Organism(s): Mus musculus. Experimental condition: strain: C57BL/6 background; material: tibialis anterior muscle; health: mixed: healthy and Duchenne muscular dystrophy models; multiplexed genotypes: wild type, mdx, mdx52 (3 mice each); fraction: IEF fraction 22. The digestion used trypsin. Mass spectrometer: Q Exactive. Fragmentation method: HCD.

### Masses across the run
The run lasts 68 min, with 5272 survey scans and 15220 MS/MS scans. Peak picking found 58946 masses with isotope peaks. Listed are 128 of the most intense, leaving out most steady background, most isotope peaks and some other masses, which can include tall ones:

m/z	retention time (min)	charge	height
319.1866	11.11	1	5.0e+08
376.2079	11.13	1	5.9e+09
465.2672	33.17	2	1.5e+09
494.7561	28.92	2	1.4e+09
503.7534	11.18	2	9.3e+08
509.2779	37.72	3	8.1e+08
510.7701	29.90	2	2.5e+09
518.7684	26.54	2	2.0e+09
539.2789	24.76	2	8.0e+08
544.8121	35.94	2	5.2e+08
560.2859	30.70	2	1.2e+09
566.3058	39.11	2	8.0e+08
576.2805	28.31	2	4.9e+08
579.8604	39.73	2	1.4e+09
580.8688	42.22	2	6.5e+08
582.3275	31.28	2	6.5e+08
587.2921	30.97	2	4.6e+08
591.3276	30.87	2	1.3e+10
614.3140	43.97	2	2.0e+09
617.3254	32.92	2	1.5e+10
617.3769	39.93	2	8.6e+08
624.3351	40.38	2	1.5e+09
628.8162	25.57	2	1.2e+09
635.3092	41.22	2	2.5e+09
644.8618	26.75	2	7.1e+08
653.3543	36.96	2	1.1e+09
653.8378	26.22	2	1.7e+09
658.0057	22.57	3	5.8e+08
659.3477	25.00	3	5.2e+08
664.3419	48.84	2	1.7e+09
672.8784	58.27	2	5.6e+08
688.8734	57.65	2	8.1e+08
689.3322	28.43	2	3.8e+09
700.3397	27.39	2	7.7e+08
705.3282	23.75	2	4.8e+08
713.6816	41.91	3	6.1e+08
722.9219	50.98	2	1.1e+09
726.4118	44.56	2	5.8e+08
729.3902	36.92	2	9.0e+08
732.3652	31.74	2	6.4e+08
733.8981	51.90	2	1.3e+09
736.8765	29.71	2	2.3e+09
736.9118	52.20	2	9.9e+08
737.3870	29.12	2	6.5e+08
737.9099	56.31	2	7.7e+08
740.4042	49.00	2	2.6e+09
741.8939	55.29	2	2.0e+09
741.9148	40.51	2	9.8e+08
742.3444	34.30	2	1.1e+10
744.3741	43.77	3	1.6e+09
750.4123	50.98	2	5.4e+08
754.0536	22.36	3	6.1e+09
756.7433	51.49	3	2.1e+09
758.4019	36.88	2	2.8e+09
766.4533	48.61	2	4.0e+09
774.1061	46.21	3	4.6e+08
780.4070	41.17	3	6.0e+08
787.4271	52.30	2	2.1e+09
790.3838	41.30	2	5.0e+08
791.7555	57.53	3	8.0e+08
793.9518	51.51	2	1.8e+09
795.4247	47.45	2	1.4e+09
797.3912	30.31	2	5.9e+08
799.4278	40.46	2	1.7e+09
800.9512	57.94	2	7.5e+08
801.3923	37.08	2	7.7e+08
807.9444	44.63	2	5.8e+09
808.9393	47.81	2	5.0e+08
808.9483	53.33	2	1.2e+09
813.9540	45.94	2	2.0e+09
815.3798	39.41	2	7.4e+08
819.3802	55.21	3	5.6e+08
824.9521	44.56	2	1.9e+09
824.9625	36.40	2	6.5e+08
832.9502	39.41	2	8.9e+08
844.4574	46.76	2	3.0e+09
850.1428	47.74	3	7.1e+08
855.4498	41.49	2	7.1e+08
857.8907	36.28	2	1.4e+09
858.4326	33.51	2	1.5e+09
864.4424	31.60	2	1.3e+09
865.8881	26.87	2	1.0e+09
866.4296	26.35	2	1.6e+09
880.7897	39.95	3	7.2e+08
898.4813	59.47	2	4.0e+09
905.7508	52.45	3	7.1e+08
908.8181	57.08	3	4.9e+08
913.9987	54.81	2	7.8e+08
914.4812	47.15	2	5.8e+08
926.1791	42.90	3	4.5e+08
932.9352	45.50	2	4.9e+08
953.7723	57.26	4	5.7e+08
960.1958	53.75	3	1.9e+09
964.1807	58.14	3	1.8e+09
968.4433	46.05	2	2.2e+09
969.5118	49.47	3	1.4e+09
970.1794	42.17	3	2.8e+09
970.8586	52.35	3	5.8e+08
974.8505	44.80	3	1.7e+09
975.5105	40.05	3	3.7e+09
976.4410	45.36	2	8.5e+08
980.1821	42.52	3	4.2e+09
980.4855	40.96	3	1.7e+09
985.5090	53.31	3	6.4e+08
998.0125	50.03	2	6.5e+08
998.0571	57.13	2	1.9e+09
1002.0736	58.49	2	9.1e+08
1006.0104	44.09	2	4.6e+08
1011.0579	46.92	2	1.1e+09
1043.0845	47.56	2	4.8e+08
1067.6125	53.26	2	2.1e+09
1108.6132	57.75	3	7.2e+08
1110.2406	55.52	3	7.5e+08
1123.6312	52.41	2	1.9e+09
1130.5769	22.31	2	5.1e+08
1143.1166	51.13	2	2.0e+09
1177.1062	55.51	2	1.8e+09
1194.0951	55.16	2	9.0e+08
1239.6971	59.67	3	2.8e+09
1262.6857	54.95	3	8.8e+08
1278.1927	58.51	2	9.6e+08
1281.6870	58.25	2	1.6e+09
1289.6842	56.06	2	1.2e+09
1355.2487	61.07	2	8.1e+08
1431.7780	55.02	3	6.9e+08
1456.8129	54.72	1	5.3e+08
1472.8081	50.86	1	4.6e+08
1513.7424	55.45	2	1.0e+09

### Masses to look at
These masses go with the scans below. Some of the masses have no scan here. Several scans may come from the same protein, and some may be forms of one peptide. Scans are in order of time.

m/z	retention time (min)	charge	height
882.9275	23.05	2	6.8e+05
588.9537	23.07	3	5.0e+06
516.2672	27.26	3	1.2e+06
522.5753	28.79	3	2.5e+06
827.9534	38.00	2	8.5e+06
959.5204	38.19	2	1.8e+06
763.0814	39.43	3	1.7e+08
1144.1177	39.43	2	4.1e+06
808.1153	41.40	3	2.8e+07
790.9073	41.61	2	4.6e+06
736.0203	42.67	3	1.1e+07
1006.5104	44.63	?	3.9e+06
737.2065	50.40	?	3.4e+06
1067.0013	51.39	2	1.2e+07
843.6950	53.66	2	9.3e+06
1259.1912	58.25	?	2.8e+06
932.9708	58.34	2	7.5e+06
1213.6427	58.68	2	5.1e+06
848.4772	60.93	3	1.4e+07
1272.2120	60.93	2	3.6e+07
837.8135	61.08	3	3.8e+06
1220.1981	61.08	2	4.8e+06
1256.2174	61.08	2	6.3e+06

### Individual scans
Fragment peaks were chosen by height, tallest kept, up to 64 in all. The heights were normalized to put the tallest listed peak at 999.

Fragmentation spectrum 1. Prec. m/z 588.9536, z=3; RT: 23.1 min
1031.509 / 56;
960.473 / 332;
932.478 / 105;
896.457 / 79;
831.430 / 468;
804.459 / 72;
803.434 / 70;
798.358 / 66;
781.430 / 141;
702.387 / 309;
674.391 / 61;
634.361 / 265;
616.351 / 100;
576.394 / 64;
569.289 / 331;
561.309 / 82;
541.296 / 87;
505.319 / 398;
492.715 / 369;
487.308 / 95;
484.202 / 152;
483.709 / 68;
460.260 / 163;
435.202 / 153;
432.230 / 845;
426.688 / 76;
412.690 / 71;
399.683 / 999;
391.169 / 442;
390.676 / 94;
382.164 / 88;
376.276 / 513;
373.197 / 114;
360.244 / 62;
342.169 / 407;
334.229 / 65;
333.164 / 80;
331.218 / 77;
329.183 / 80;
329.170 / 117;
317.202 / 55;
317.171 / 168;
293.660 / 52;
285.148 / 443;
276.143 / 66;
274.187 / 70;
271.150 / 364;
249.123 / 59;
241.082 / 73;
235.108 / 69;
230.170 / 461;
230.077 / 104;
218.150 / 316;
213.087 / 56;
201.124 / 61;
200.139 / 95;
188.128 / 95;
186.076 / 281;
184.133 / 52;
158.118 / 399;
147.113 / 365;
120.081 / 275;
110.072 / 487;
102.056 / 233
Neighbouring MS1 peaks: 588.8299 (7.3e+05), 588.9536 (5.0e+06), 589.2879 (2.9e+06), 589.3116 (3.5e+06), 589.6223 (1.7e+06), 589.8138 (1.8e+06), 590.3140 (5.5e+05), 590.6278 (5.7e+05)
Leading candidate: [TMT6plex]-SDHNDADFEEK[TMT6plex]
Match probability: 99%
Assignments: immonium E = 102.056; immonium H = 110.072; immonium F = 120.081; int ND = 230.077; whole tag = 230.170; b3-H2O++ = 276.143; b3++ = 285.148; b1 = 317.202; b4-H2O++ = 333.164; b4++ = 342.169; y1 = 376.276; b5-H2O++ = 390.676; b5-NH3++ = 391.169; b5++ = 399.683; b6-NH3++ = 426.688; b2 = 432.230; b6++ = 435.202; b7-H2O++ = 483.709; b7-NH3++ = 484.202; y2-H2O = 487.308; b7++ = 492.715; y2 = 505.319; a3 = 541.296; b3 = 569.289; y3-H2O = 616.351; y3 = 634.361; y4 = 781.430; b5 = 798.358; y5 = 896.457

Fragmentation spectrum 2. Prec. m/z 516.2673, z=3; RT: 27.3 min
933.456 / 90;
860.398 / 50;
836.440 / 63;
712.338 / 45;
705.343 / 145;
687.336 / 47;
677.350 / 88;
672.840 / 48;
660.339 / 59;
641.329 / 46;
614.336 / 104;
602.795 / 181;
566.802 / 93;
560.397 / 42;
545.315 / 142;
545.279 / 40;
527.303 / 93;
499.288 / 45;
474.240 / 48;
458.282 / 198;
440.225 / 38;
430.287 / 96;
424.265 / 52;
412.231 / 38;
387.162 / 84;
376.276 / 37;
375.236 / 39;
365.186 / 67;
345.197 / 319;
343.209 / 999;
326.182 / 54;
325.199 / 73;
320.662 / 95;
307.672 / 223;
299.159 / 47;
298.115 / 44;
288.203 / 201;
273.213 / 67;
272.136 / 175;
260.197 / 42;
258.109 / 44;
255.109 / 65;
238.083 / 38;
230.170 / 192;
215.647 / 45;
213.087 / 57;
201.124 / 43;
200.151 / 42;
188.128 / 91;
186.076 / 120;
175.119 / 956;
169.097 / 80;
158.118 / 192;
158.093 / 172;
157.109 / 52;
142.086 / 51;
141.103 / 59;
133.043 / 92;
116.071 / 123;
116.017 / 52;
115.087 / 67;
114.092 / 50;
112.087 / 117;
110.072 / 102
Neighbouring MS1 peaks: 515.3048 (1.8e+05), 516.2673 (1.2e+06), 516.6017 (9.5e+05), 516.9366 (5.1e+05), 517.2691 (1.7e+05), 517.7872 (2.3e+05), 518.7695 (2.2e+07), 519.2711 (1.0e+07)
Leading candidate: [TMT6plex]-DISC[Carbamidomethyl]LN[Deamidated]RDPAR
Match probability: 99%
Assignments: immonium R-NH3 = 112.087; immonium C(cam) = 133.043; int PA-CO = 141.103; y1-H2O = 157.109; y1-NH3 = 158.093; int PA = 169.097; y1 = 175.119; int IS = 201.124; int DP = 213.087; whole tag = 230.170; int N[Deamidated]R = 272.136; y5-NH3++ = 299.159; y5++ = 307.672; y3-H2O = 325.199; y3-NH3 = 326.182; y3 = 343.209; b1 = 345.197; y6++ = 365.186; int N[Deamidated]RD = 387.162; a2 = 430.287; y4-H2O = 440.225; b2 = 458.282; int ISC[Carbamidomethyl]L = 474.240; b3-H2O = 527.303; b7++ = 545.279; b3 = 545.315; b8++ = 602.795; y5 = 614.336; a4 = 677.350; b4-H2O = 687.336; b4 = 705.343; y6-NH3 = 712.338; b6 = 933.456

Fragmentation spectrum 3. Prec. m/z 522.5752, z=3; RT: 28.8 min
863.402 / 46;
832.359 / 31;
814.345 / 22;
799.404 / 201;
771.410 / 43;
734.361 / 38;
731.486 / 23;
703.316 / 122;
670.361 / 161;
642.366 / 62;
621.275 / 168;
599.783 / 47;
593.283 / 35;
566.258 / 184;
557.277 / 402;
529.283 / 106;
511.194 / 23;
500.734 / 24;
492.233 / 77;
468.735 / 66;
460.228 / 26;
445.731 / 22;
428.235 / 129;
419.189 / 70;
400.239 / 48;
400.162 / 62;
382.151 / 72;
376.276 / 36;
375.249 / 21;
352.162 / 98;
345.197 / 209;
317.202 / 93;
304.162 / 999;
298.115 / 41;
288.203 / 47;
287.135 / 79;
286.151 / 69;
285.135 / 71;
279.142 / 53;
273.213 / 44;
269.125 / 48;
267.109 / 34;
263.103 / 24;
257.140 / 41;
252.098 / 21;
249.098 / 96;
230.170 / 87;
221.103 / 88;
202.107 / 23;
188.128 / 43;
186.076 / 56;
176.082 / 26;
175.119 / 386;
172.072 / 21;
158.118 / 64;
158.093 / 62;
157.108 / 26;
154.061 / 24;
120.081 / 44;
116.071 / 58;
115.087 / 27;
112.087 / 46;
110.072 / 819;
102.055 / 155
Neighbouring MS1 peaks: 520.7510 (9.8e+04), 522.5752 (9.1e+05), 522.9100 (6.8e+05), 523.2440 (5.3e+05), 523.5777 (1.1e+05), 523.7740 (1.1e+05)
Leading candidate: [TMT6plex]-DM[Oxidation]ELEHFDER
Match probability: 99%
Assignments: immonium E = 102.055; immonium H = 110.072; immonium R-NH3 = 112.087; immonium F = 120.081; y1-H2O = 157.108; y1-NH3 = 158.093; y1 = 175.119; whole tag = 230.170; int EH-H2O = 249.098; int HF-CO = 257.140; int FD = 263.103; int EH = 267.109; int HF = 285.135; y2-H2O = 286.151; y2-NH3 = 287.135; y2 = 304.162; a1 = 317.202; b1 = 345.197; y5++ = 352.162; int HFD = 400.162; y3 = 419.189; b2-CH4SO = 428.235; b2 = 492.233; b6++ = 500.734; b3-CH4SO = 557.277; y4 = 566.258; a3 = 593.283; b3 = 621.275; b4-CH4SO = 670.361; y5 = 703.316; b4 = 734.361; b5-CH4SO = 799.404; y6-H2O = 814.345; y6 = 832.359; b5 = 863.402

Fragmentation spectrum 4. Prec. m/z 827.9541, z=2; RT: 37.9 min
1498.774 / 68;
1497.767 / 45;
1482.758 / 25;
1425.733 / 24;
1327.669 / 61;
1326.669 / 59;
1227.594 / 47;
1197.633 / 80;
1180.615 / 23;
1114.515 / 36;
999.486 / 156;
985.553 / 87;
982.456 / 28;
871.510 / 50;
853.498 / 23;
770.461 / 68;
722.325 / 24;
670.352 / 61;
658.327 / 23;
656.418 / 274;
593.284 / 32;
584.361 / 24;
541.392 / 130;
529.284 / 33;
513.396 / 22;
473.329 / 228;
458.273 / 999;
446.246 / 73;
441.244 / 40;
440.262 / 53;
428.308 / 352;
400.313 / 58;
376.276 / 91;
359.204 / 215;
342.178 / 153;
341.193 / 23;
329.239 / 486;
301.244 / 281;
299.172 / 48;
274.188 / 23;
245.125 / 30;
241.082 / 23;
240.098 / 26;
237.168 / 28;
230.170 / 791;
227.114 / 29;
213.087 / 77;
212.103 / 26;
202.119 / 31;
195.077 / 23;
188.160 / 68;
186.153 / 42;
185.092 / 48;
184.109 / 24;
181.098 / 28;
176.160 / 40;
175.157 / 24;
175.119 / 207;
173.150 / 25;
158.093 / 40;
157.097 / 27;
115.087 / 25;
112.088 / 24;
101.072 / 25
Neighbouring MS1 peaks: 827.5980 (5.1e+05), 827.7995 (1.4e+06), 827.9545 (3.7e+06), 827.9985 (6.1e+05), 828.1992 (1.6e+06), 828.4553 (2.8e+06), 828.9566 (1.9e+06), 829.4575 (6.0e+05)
Leading candidate: [TMT6plex]-VVIDNTNPDVPSR
Match probability: 99%
Assignments: immonium R-NH3 = 112.088; int PS-CO = 157.097; y1-NH3 = 158.093; y1 = 175.119; int NP-CO = 184.109; int PS = 185.092; int NP = 212.103; int PD = 213.087; whole tag = 230.170; y2-NH3 = 245.125; a1 = 301.244; b1 = 329.239; y3-H2O = 341.193; y3-NH3 = 342.178; y3 = 359.204; a2 = 400.313; b2 = 428.308; y4-H2O = 440.262; y4-NH3 = 441.244; y4 = 458.273; a3 = 513.396; b3 = 541.392; b4 = 656.418; y6 = 670.352; b5 = 770.461; b6-H2O = 853.498; b6 = 871.510; y9-NH3 = 982.456; b7 = 985.553; y9 = 999.486; y10 = 1114.515; b9-NH3 = 1180.615; b9 = 1197.633; y11 = 1227.594; y12 = 1326.669; y12 iso1 = 1327.669

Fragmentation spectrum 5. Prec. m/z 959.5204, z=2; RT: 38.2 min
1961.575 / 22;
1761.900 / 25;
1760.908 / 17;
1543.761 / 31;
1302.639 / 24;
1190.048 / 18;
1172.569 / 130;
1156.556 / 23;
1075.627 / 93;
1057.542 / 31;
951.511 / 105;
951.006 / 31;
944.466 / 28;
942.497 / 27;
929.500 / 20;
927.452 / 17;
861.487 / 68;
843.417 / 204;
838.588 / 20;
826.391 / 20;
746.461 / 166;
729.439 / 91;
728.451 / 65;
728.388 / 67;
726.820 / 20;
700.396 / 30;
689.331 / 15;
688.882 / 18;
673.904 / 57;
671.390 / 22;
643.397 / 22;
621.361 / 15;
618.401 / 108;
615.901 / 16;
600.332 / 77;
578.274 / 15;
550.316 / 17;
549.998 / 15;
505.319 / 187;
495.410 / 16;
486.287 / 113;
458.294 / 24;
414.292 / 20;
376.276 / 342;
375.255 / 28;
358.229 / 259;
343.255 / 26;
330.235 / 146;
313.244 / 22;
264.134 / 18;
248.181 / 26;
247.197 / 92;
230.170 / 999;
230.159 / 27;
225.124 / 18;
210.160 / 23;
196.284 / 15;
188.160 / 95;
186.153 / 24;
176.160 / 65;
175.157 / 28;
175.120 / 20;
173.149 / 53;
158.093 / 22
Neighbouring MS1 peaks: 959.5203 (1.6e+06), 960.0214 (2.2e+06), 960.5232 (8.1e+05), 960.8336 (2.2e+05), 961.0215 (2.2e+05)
Leading candidate: [TMT6plex]-QQNQDTLDQLEK[TMT6plex]
Match probability: 99%
Assignments: whole tag = 230.170; a1 = 330.235; b1 = 358.229; y1 = 376.276; a2 = 458.294; b2 = 486.287; y2 = 505.319; b3 = 600.332; y3 = 618.401; a4 = 700.396; b4 = 728.388; y4-H2O = 728.451; y4-NH3 = 729.439; y4 = 746.461; b5-NH3 = 826.391; b5 = 843.417; y5 = 861.487; b6 = 944.466; precursor-NH3++ = 951.006; b7 = 1057.542; y7 = 1075.627; b8 = 1172.569

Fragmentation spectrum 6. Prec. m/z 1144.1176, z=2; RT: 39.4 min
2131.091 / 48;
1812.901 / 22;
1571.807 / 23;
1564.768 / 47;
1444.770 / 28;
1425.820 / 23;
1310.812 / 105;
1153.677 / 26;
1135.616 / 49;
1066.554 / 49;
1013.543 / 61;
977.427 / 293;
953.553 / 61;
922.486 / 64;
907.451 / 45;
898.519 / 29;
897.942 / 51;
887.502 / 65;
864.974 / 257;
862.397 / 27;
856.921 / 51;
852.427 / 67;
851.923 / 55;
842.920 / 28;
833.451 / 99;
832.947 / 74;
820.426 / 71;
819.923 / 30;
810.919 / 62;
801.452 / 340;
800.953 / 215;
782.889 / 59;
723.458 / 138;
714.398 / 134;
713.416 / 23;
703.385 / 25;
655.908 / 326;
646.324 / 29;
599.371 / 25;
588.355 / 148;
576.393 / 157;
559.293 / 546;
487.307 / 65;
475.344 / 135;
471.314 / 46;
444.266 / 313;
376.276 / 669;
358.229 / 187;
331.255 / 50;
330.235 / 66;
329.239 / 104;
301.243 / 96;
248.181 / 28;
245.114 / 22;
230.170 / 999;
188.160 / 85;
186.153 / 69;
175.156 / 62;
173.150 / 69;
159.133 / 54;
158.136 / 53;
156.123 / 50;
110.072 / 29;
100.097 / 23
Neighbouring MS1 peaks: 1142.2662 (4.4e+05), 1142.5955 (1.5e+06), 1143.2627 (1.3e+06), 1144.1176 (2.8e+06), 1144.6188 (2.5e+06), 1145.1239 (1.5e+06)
Leading candidate: [TMT6plex]-VDDSSEDK[TMT6plex]TEFTVK[TMT6plex]
Match probability: 99%
Assignments: whole tag = 230.170; a1 = 301.243; b1 = 329.239; y1 = 376.276; b2 = 444.266; y2 = 475.344; b3 = 559.293; y3 = 576.393; int K[TMT6plex]TE = 588.355; b4 = 646.324; y7++ = 655.908; int EDK[TMT6plex]T = 703.385; y8++ = 713.416; y4 = 723.458; b10++ = 782.889; b6 = 862.397; y11++ = 864.974; b12-H2O++ = 897.942; y12++ = 922.486; y6 = 953.553; b7 = 977.427; precursor-NH3++ = 1135.616; y7 = 1310.812; y8 = 1425.820; b10 = 1564.768; b12 = 1812.901

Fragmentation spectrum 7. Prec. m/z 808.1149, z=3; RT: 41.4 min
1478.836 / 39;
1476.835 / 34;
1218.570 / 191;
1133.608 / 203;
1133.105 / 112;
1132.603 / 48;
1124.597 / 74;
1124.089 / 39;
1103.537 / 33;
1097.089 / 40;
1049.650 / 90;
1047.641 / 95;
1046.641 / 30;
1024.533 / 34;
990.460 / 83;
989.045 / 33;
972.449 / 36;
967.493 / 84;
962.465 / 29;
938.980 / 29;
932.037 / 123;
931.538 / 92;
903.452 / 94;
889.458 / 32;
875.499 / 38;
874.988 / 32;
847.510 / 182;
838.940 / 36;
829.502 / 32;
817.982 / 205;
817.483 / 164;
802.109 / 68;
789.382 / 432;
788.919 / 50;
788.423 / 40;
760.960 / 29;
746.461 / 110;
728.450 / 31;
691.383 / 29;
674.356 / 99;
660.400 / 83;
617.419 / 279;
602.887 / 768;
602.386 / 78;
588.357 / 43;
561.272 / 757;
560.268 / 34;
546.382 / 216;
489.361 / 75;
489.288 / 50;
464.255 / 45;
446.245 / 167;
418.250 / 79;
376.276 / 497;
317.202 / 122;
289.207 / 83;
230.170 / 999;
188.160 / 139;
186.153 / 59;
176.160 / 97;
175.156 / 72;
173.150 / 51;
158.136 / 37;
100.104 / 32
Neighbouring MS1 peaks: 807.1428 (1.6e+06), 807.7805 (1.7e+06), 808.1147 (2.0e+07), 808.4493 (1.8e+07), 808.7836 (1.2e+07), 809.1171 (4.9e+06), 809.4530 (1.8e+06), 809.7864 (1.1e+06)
Leading candidate: [TMT6plex]-SEDLDNSIDK[TMT6plex]TEAGIK[TMT6plex]
Match probability: 99%
Assignments: whole tag = 230.170; a1 = 289.207; b1 = 317.202; y1 = 376.276; a2 = 418.250; b2 = 446.245; y2 = 489.361; y3 = 546.382; b3 = 561.272; int K[TMT6plex]TE = 588.357; y7++ = 602.887; y4 = 617.419; y8++ = 660.400; b4 = 674.356; y5-H2O = 728.450; y5 = 746.461; b10++ = 788.423; b10++ iso1 = 788.919; b5 = 789.382; precursor-H2O+++ = 802.109; y11++ = 817.483; y11++ iso1 = 817.982; y6-H2O = 829.502; b11++ = 838.940; y6 = 847.510; y12++ = 874.988; y13++ = 931.538; y13++ iso1 = 932.037; b13++ = 938.980; a7 = 962.465; b14++ = 967.493; b7-H2O = 972.449; y14++ = 989.045; b7 = 990.460; b8 = 1103.537; b9 = 1218.570

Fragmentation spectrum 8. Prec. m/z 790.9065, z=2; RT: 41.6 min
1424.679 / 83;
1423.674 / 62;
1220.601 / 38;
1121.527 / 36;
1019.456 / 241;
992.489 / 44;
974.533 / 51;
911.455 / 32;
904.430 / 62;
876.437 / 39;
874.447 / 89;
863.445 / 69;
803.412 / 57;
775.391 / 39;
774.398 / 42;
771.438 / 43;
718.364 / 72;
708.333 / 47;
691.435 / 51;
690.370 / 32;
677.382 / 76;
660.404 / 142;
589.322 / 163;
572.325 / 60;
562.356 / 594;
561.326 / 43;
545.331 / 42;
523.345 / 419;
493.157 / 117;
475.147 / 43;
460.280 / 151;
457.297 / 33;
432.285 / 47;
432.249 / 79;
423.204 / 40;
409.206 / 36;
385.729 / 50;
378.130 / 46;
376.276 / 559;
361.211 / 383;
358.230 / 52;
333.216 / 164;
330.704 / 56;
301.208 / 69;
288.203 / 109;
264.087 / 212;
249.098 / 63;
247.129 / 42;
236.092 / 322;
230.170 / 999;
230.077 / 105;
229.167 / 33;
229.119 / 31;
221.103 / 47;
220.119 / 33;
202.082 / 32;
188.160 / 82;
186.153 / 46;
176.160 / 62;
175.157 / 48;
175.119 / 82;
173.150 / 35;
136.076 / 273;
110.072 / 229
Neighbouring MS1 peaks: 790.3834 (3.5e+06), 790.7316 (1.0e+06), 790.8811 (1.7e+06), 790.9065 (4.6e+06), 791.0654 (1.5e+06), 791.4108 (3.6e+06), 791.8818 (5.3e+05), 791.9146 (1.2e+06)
Leading candidate: [TMT6plex]-MVEEGEDWK[TMT6plex]
Match probability: 99%
Assignments: whole tag = 230.170; a1 = 333.216; b1 = 361.211; y1 = 376.276; a2 = 432.285; b2 = 460.280; y2-NH3 = 545.331; a3 = 561.326; y2 = 562.356; b3 = 589.322; y3 = 677.382; a4 = 690.370; b4 = 718.364; b5 = 775.391; y5 = 863.445; a6 = 876.437; b6 = 904.430; y6 = 992.489; b7 = 1019.456; y7 = 1121.527; y8 = 1220.601

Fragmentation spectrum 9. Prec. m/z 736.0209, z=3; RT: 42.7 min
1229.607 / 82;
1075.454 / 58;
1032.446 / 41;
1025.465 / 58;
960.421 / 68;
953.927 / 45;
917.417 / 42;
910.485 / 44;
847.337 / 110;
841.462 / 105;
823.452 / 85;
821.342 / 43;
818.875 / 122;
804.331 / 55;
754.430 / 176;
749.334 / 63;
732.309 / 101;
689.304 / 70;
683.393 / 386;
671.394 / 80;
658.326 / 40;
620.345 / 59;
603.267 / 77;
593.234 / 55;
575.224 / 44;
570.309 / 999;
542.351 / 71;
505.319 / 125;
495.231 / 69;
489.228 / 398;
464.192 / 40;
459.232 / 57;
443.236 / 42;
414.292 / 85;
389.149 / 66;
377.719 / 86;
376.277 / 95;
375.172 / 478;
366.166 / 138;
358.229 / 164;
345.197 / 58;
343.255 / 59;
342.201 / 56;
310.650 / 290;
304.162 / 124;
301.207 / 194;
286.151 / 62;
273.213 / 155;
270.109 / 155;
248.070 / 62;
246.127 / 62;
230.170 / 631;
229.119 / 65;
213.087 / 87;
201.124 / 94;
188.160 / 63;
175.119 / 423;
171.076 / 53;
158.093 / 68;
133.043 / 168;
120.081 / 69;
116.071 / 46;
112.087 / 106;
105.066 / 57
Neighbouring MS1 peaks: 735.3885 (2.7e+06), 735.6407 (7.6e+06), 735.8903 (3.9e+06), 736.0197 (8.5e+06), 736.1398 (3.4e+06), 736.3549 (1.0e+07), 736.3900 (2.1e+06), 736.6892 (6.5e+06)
Leading candidate: [TMT6plex]-AGPDLASC[Carbamidomethyl]LDIDEC[Carbamidomethyl]RER
Match probability: 99%
Assignments: immonium R-NH3 = 112.087; immonium C(cam) = 133.043; y1-NH3 = 158.093; y1 = 175.119; int DL-CO = 201.124; int PD = 213.087; int DL = 229.119; whole tag = 230.170; int SC[Carbamidomethyl] = 248.070; int GPD = 270.109; a1 = 273.213; y2-H2O = 286.151; b1 = 301.207; y2 = 304.162; y4++ = 310.650; int LDI = 342.201; b2 = 358.229; y5-H2O++ = 366.166; y5++ = 375.172; int C[Carbamidomethyl]LD = 389.149; y3-NH3 = 443.236; y7++ = 489.228; b4 = 570.309; int EC[Carbamidomethyl]RE = 575.224; y4-NH3 = 603.267; b5 = 683.393; y5-NH3 = 732.309; y5 = 749.334; b6 = 754.430; y13++ = 818.875; b7-H2O = 823.452; b7 = 841.462; y6-NH3 = 847.337; y7-NH3 = 960.421; y8-NH3 = 1075.454; b10 = 1229.607

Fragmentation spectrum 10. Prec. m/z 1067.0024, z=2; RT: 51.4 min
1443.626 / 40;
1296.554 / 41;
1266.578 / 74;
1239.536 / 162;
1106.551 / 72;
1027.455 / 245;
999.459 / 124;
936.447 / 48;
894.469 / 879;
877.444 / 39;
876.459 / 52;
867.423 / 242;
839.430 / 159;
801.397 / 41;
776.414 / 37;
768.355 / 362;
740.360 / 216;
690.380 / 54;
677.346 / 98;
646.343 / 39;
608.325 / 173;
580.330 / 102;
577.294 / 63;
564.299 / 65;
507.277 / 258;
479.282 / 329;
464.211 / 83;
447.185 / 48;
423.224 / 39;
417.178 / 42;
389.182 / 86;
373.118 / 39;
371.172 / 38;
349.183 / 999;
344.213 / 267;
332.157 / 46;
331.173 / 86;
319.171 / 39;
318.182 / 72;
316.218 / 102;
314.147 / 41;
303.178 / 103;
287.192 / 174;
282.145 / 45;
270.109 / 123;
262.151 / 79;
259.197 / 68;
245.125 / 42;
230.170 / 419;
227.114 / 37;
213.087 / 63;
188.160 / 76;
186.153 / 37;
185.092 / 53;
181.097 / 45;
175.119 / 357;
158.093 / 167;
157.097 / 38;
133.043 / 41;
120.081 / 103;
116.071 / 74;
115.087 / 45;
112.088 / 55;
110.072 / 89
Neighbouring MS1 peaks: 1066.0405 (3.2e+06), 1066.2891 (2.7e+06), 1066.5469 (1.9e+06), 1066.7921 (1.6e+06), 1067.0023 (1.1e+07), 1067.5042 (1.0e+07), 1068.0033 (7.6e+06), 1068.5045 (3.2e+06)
Leading candidate: [TMT6plex]-GGYTC[Carbamidomethyl]VC[Carbamidomethyl]PDGFLLDSSR
Match probability: 99%
Assignments: immonium R-NH3 = 112.088; immonium F = 120.081; immonium C(cam) = 133.043; y1-NH3 = 158.093; y1 = 175.119; int PD-CO = 185.092; int PD = 213.087; whole tag = 230.170; y2-NH3 = 245.125; a1 = 259.197; y2 = 262.151; int PDG = 270.109; b1 = 287.192; a2 = 316.218; int GFL = 318.182; y3-H2O = 331.173; y3-NH3 = 332.157; b2 = 344.213; y3 = 349.183; int C[Carbamidomethyl]PD = 373.118; int PDGF = 417.178; y4-NH3 = 447.185; y4 = 464.211; a3 = 479.282; b3 = 507.277; y5 = 577.294; a4 = 580.330; b4 = 608.325; y6 = 690.380; a5 = 740.360; b5 = 768.355; a6 = 839.430; b6 = 867.423; y8-H2O = 876.459; y8-NH3 = 877.444; y8 = 894.469; a7 = 999.459; b7 = 1027.455; y10 = 1106.551; b9 = 1239.536; y11 = 1266.578; b10 = 1296.554; b11 = 1443.626

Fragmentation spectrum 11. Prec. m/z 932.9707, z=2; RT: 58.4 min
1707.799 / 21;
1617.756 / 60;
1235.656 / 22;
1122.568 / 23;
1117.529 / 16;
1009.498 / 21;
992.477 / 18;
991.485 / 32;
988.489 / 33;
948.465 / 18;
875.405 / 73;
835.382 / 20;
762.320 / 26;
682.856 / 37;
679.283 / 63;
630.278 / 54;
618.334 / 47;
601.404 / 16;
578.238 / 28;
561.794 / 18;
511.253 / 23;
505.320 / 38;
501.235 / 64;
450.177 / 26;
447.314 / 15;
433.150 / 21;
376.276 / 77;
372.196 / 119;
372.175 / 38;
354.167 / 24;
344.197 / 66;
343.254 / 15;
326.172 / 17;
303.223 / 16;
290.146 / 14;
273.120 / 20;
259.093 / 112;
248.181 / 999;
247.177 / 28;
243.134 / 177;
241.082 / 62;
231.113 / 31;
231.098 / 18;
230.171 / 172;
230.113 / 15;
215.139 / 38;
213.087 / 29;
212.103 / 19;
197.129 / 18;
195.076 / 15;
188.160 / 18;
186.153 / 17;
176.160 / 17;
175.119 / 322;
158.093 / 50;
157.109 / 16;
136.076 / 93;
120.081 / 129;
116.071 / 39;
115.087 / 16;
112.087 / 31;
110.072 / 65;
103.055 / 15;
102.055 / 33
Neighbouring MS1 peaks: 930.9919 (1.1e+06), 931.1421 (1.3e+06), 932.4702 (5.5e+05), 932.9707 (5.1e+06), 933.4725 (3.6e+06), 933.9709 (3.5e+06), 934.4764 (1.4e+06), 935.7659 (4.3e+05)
Leading candidate: none found

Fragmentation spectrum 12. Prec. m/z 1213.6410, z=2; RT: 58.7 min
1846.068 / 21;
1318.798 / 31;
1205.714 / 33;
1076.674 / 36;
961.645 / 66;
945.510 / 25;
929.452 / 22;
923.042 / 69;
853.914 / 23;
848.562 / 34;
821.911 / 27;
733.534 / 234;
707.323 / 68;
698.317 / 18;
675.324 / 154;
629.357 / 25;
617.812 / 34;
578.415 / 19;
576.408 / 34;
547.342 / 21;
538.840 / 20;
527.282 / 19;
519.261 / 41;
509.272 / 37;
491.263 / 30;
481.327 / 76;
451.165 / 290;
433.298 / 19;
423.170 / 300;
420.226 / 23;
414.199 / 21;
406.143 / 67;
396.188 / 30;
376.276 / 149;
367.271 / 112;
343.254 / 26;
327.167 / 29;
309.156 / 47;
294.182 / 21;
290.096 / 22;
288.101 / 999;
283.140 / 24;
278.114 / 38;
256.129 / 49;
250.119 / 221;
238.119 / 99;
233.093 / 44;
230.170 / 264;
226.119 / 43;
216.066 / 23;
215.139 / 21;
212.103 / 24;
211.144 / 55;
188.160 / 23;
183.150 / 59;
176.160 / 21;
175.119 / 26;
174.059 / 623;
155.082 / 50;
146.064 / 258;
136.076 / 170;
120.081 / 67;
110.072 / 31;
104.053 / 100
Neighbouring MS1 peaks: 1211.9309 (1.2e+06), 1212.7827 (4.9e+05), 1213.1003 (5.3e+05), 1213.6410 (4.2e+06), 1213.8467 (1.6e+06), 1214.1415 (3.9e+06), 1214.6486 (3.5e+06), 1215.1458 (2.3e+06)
Leading candidate: [Acetyl]-MNYMPGTASLIEDIDK[TMT6plex]K[TMT6plex]
Match probability: 99%
Assignments: immonium M = 104.053; immonium Y = 136.076; a1 = 146.064; int PG = 155.082; b1 = 174.059; whole tag = 230.170; int PGT-H2O = 238.119; int NY-CO = 250.119; int PGT = 256.129; int NY = 278.114; b2 = 288.101; int PGTA = 327.167; y1 = 376.276; int PGTAS = 414.199; a3 = 423.170; b3 = 451.165; int PGTASL = 527.282; y2 = 733.534; y3 = 848.562; y13++ = 923.042; y4 = 961.645; y5 = 1076.674; y6 = 1205.714; y7 = 1318.798

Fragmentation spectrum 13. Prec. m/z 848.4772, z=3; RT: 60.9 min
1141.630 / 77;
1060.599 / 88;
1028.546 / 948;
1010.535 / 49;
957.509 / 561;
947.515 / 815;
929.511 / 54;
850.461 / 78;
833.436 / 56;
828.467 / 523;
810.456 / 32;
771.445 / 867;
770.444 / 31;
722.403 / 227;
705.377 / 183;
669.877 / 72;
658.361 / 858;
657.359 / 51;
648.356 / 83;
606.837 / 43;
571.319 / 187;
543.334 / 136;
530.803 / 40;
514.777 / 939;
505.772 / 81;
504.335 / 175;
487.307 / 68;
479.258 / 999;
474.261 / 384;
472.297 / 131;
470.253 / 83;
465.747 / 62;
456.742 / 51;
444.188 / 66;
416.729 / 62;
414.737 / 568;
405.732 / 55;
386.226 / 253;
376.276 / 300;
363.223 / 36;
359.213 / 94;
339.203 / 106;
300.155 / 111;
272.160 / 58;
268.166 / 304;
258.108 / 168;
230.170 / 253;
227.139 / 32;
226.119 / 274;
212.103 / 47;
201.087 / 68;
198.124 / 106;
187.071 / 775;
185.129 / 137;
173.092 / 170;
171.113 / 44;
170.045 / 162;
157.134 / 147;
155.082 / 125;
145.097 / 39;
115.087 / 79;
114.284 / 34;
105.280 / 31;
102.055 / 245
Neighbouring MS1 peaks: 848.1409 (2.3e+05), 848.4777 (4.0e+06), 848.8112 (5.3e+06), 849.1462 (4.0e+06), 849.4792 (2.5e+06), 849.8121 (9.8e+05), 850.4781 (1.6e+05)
Leading candidate: [TMT6plex]-EIADLGEALATAVIPQW[Dioxidation]QK[TMT6plex]
Match probability: 90%
Assignments: immonium E = 102.055; int AT-CO = 145.097; int AT-H2O = 155.082; int IA-CO = 157.134; int LG = 171.113; int AT = 173.092; int IA = 185.129; int AD = 187.071; int PQ-CO = 198.124; int EA = 201.087; int PQ = 226.119; whole tag = 230.170; int GEA = 258.108; int TAV = 272.160; int IAD = 300.155; int IPQ = 339.203; b1 = 359.213; y1 = 376.276; int PQW[Dioxidation] = 444.188; y5-NH3++ = 465.747; b2 = 472.297; y5++ = 474.261; y2-NH3 = 487.307; y2 = 504.335; y6++ = 530.803; b3 = 543.334; b4 = 658.361; y3-NH3 = 705.377; y3 = 722.403; b5 = 771.445; b6-H2O = 810.456; b6 = 828.467; y4-NH3 = 833.436; y4 = 850.461; a7 = 929.511; y5 = 947.515; b7 = 957.509; b8-H2O = 1010.535; b8 = 1028.546; y6 = 1060.599; b9 = 1141.630

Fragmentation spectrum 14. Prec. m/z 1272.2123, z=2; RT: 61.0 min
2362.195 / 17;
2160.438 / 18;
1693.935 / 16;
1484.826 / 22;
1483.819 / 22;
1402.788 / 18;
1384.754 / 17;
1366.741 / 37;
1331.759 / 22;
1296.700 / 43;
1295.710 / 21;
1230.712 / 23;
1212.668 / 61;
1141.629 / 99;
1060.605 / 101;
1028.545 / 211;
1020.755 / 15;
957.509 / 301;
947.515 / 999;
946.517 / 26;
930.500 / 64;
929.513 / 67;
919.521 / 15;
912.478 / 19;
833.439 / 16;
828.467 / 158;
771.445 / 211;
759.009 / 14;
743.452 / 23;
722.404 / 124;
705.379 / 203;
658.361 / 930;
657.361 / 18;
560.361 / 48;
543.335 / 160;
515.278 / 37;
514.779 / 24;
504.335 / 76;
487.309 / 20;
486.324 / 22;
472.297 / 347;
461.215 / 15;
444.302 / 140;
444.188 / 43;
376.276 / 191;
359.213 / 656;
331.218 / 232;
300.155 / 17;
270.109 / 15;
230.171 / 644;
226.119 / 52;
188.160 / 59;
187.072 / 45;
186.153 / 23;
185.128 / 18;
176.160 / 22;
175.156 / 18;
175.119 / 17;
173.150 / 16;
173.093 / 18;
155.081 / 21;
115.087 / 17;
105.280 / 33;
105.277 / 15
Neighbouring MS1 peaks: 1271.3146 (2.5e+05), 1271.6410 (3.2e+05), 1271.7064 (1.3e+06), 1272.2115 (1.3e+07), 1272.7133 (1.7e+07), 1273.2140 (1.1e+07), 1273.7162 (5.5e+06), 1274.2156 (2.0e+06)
The same neutral mass as scan 13, in a different charge state and at about the same time. The peaks in common include that scan's b7, b8, b9, y1, y2, y3, y5 and y6.
Leading candidate: [TMT6plex]-EIADLGEALATAVIPQW[Dioxidation]QK[TMT6plex]
Match probability: 90%
Assignments: int AT-H2O = 155.081; int AT = 173.093; int IA = 185.128; int AD = 187.072; int PQ = 226.119; whole tag = 230.171; int IAD = 300.155; a1 = 331.218; b1 = 359.213; y1 = 376.276; int PQW[Dioxidation] = 444.188; a2 = 444.302; b2 = 472.297; y2-H2O = 486.324; y2-NH3 = 487.309; y2 = 504.335; b3 = 543.335; b4 = 658.361; y3-NH3 = 705.379; y3 = 722.404; a5 = 743.452; b5 = 771.445; b6 = 828.467; y4-NH3 = 833.439; a7 = 929.513; y5 = 947.515; b7 = 957.509; b8 = 1028.545; y6 = 1060.605; b9 = 1141.629; b10 = 1212.668; y8 = 1230.712; b11-H2O = 1295.710; y9 = 1331.759; b12-H2O = 1366.741; b12 = 1384.754; y10 = 1402.788; b13 = 1483.819; b13 iso1 = 1484.826

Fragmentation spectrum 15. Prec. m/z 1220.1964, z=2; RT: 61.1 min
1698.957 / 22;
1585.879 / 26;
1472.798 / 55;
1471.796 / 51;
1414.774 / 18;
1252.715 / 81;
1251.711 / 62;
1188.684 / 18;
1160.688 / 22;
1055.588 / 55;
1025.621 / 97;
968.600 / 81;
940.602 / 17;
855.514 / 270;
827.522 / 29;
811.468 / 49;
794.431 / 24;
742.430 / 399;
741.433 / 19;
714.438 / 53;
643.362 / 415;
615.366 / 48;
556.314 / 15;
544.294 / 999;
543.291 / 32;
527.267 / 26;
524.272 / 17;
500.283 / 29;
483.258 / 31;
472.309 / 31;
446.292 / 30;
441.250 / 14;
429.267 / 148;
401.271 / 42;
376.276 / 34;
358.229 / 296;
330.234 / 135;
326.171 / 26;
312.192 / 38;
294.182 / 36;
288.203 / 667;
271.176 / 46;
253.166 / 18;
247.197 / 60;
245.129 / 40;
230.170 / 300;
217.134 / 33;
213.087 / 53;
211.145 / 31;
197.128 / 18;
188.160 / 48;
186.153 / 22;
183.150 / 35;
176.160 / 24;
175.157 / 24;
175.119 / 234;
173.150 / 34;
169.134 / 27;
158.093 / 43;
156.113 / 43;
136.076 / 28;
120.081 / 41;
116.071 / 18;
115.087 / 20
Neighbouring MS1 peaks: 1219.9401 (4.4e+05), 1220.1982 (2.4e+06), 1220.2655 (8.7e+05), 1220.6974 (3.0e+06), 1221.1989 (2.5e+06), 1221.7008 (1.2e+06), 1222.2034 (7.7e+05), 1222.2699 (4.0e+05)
Leading candidate: [TMT6plex]-QADVVLLGYPVPFPLTPDIR
Match probability: 99%
Assignments: immonium F = 120.081; immonium Y = 136.076; y1-NH3 = 158.093; int PV-CO = 169.134; y1 = 175.119; int PL-CO = 183.150; int PV = 197.128; int PL = 211.145; int PD = 213.087; int PF-CO = 217.134; whole tag = 230.170; int PF = 245.129; y2-NH3 = 271.176; y2 = 288.203; int PVP = 294.182; int PLT = 312.192; int PDI = 326.171; a1 = 330.234; b1 = 358.229; a2 = 401.271; b2 = 429.267; int PVPF = 441.250; y4-NH3 = 483.258; y4 = 500.283; int PLTPD = 524.272; b3-NH3 = 527.267; b3 = 544.294; int PFPLT = 556.314; a4 = 615.366; b4 = 643.362; a5 = 714.438; b5 = 742.430; y7 = 811.468; a6 = 827.522; b6 = 855.514; a7 = 940.602; b7 = 968.600; b8 = 1025.621; y9 = 1055.588; a9 = 1160.688; b9 = 1188.684; y11 = 1251.711; y11 iso1 = 1252.715; y12 = 1414.774; y13 = 1471.796; y13 iso1 = 1472.798

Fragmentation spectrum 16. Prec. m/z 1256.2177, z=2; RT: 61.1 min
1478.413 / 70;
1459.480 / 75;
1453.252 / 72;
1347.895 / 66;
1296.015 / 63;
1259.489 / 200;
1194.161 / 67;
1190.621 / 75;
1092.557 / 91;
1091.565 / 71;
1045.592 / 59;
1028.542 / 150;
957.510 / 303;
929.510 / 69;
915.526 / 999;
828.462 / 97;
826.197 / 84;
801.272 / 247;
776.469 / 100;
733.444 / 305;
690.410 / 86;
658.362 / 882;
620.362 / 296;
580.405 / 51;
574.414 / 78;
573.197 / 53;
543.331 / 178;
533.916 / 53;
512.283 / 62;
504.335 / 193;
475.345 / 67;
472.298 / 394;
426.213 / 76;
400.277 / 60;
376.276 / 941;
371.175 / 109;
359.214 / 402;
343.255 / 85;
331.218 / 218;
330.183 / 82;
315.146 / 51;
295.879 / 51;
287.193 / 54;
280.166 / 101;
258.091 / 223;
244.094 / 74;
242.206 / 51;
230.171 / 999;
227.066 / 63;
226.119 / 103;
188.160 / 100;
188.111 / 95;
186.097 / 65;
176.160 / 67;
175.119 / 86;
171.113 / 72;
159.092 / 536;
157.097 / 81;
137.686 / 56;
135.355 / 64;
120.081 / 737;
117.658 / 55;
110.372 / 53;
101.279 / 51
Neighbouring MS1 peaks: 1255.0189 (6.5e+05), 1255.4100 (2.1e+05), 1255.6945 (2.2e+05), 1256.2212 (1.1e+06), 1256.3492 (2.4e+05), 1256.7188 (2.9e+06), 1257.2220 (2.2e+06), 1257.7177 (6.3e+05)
Against scan 13, the neutral mass is about 31.99 Da lighter. The peaks in common include that scan's b2, b3, b4, b6, b7, b8, y1 and y2. Moved by the same mass: scan 13's y3 to 690.410, y5 to 915.526.
Leading candidate: [TMT6plex]-EIADLGEALATAVIPQWQK[TMT6plex]
Match probability: 99%
Assignments: immonium W = 159.092; int LG = 171.113; int PQ = 226.119; whole tag = 230.171; int QW = 315.146; a1 = 331.218; b1 = 359.214; y1 = 376.276; b2 = 472.298; y2 = 504.335; b3 = 543.331; b4 = 658.362; y3 = 690.410; y11-H2O++ = 733.444; b6 = 828.462; y5 = 915.526; a7 = 929.510; b7 = 957.510; b8 = 1028.542

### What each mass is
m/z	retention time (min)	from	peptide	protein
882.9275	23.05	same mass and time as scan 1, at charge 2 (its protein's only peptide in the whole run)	[TMT6plex]-SDHNDADFEEK[TMT6plex]	Ubap2l (rests on one peptide)
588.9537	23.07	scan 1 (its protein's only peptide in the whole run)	[TMT6plex]-SDHNDADFEEK[TMT6plex]	Ubap2l (rests on one peptide)
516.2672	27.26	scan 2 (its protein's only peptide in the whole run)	[TMT6plex]-DISC[Carbamidomethyl]LN[Deamidated]RDPAR	Timm50 (rests on one peptide)
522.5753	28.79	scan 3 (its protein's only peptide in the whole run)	[TMT6plex]-DM[Oxidation]ELEHFDER	Dclk1 (rests on one peptide)
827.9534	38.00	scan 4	[TMT6plex]-VVIDNTNPDVPSR	Pnkp
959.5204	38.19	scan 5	[TMT6plex]-QQNQDTLDQLEK[TMT6plex]	Golga2
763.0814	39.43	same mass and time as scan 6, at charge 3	[TMT6plex]-VDDSSEDK[TMT6plex]TEFTVK[TMT6plex]	Aars1
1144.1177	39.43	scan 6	[TMT6plex]-VDDSSEDK[TMT6plex]TEFTVK[TMT6plex]	Aars1
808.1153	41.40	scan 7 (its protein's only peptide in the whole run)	[TMT6plex]-SEDLDNSIDK[TMT6plex]TEAGIK[TMT6plex]	Smc3 (rests on one peptide)
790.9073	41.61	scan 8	[TMT6plex]-MVEEGEDWK[TMT6plex]	Pdhx
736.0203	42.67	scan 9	[TMT6plex]-AGPDLASC[Carbamidomethyl]LDIDEC[Carbamidomethyl]RER	Ltbp4
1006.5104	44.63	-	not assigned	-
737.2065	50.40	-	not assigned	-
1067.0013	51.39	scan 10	[TMT6plex]-GGYTC[Carbamidomethyl]VC[Carbamidomethyl]PDGFLLDSSR	Ltbp4
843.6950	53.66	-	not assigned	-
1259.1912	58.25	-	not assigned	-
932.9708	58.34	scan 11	not assigned	-
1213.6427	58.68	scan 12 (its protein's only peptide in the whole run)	[Acetyl]-MNYMPGTASLIEDIDK[TMT6plex]K[TMT6plex]	Lsm1 (rests on one peptide)
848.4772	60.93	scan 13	[TMT6plex]-EIADLGEALATAVIPQW[Dioxidation]QK[TMT6plex]	Aars1
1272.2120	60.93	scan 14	[TMT6plex]-EIADLGEALATAVIPQW[Dioxidation]QK[TMT6plex]	Aars1
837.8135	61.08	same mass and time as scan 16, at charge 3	[TMT6plex]-EIADLGEALATAVIPQWQK[TMT6plex]	Aars1
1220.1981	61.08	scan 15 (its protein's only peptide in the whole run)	[TMT6plex]-QADVVLLGYPVPFPLTPDIR	Pgghg (rests on one peptide)
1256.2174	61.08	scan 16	[TMT6plex]-EIADLGEALATAVIPQWQK[TMT6plex]	Aars1

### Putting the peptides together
- Scans 6, 13, 14 and 16: 2 peptides of Alanine--tRNA ligase, cytoplasmic (Aars1, Q8BGQ7). These scans cover residues 551-564 and 794-812 of its 968 residues.
- Scans 9 and 10: 2 peptides of Latent-transforming growth factor beta-binding protein 4 (Ltbp4, Q8K4G1). These scans cover residues 376-392 and 994-1010 of its 1666 residues.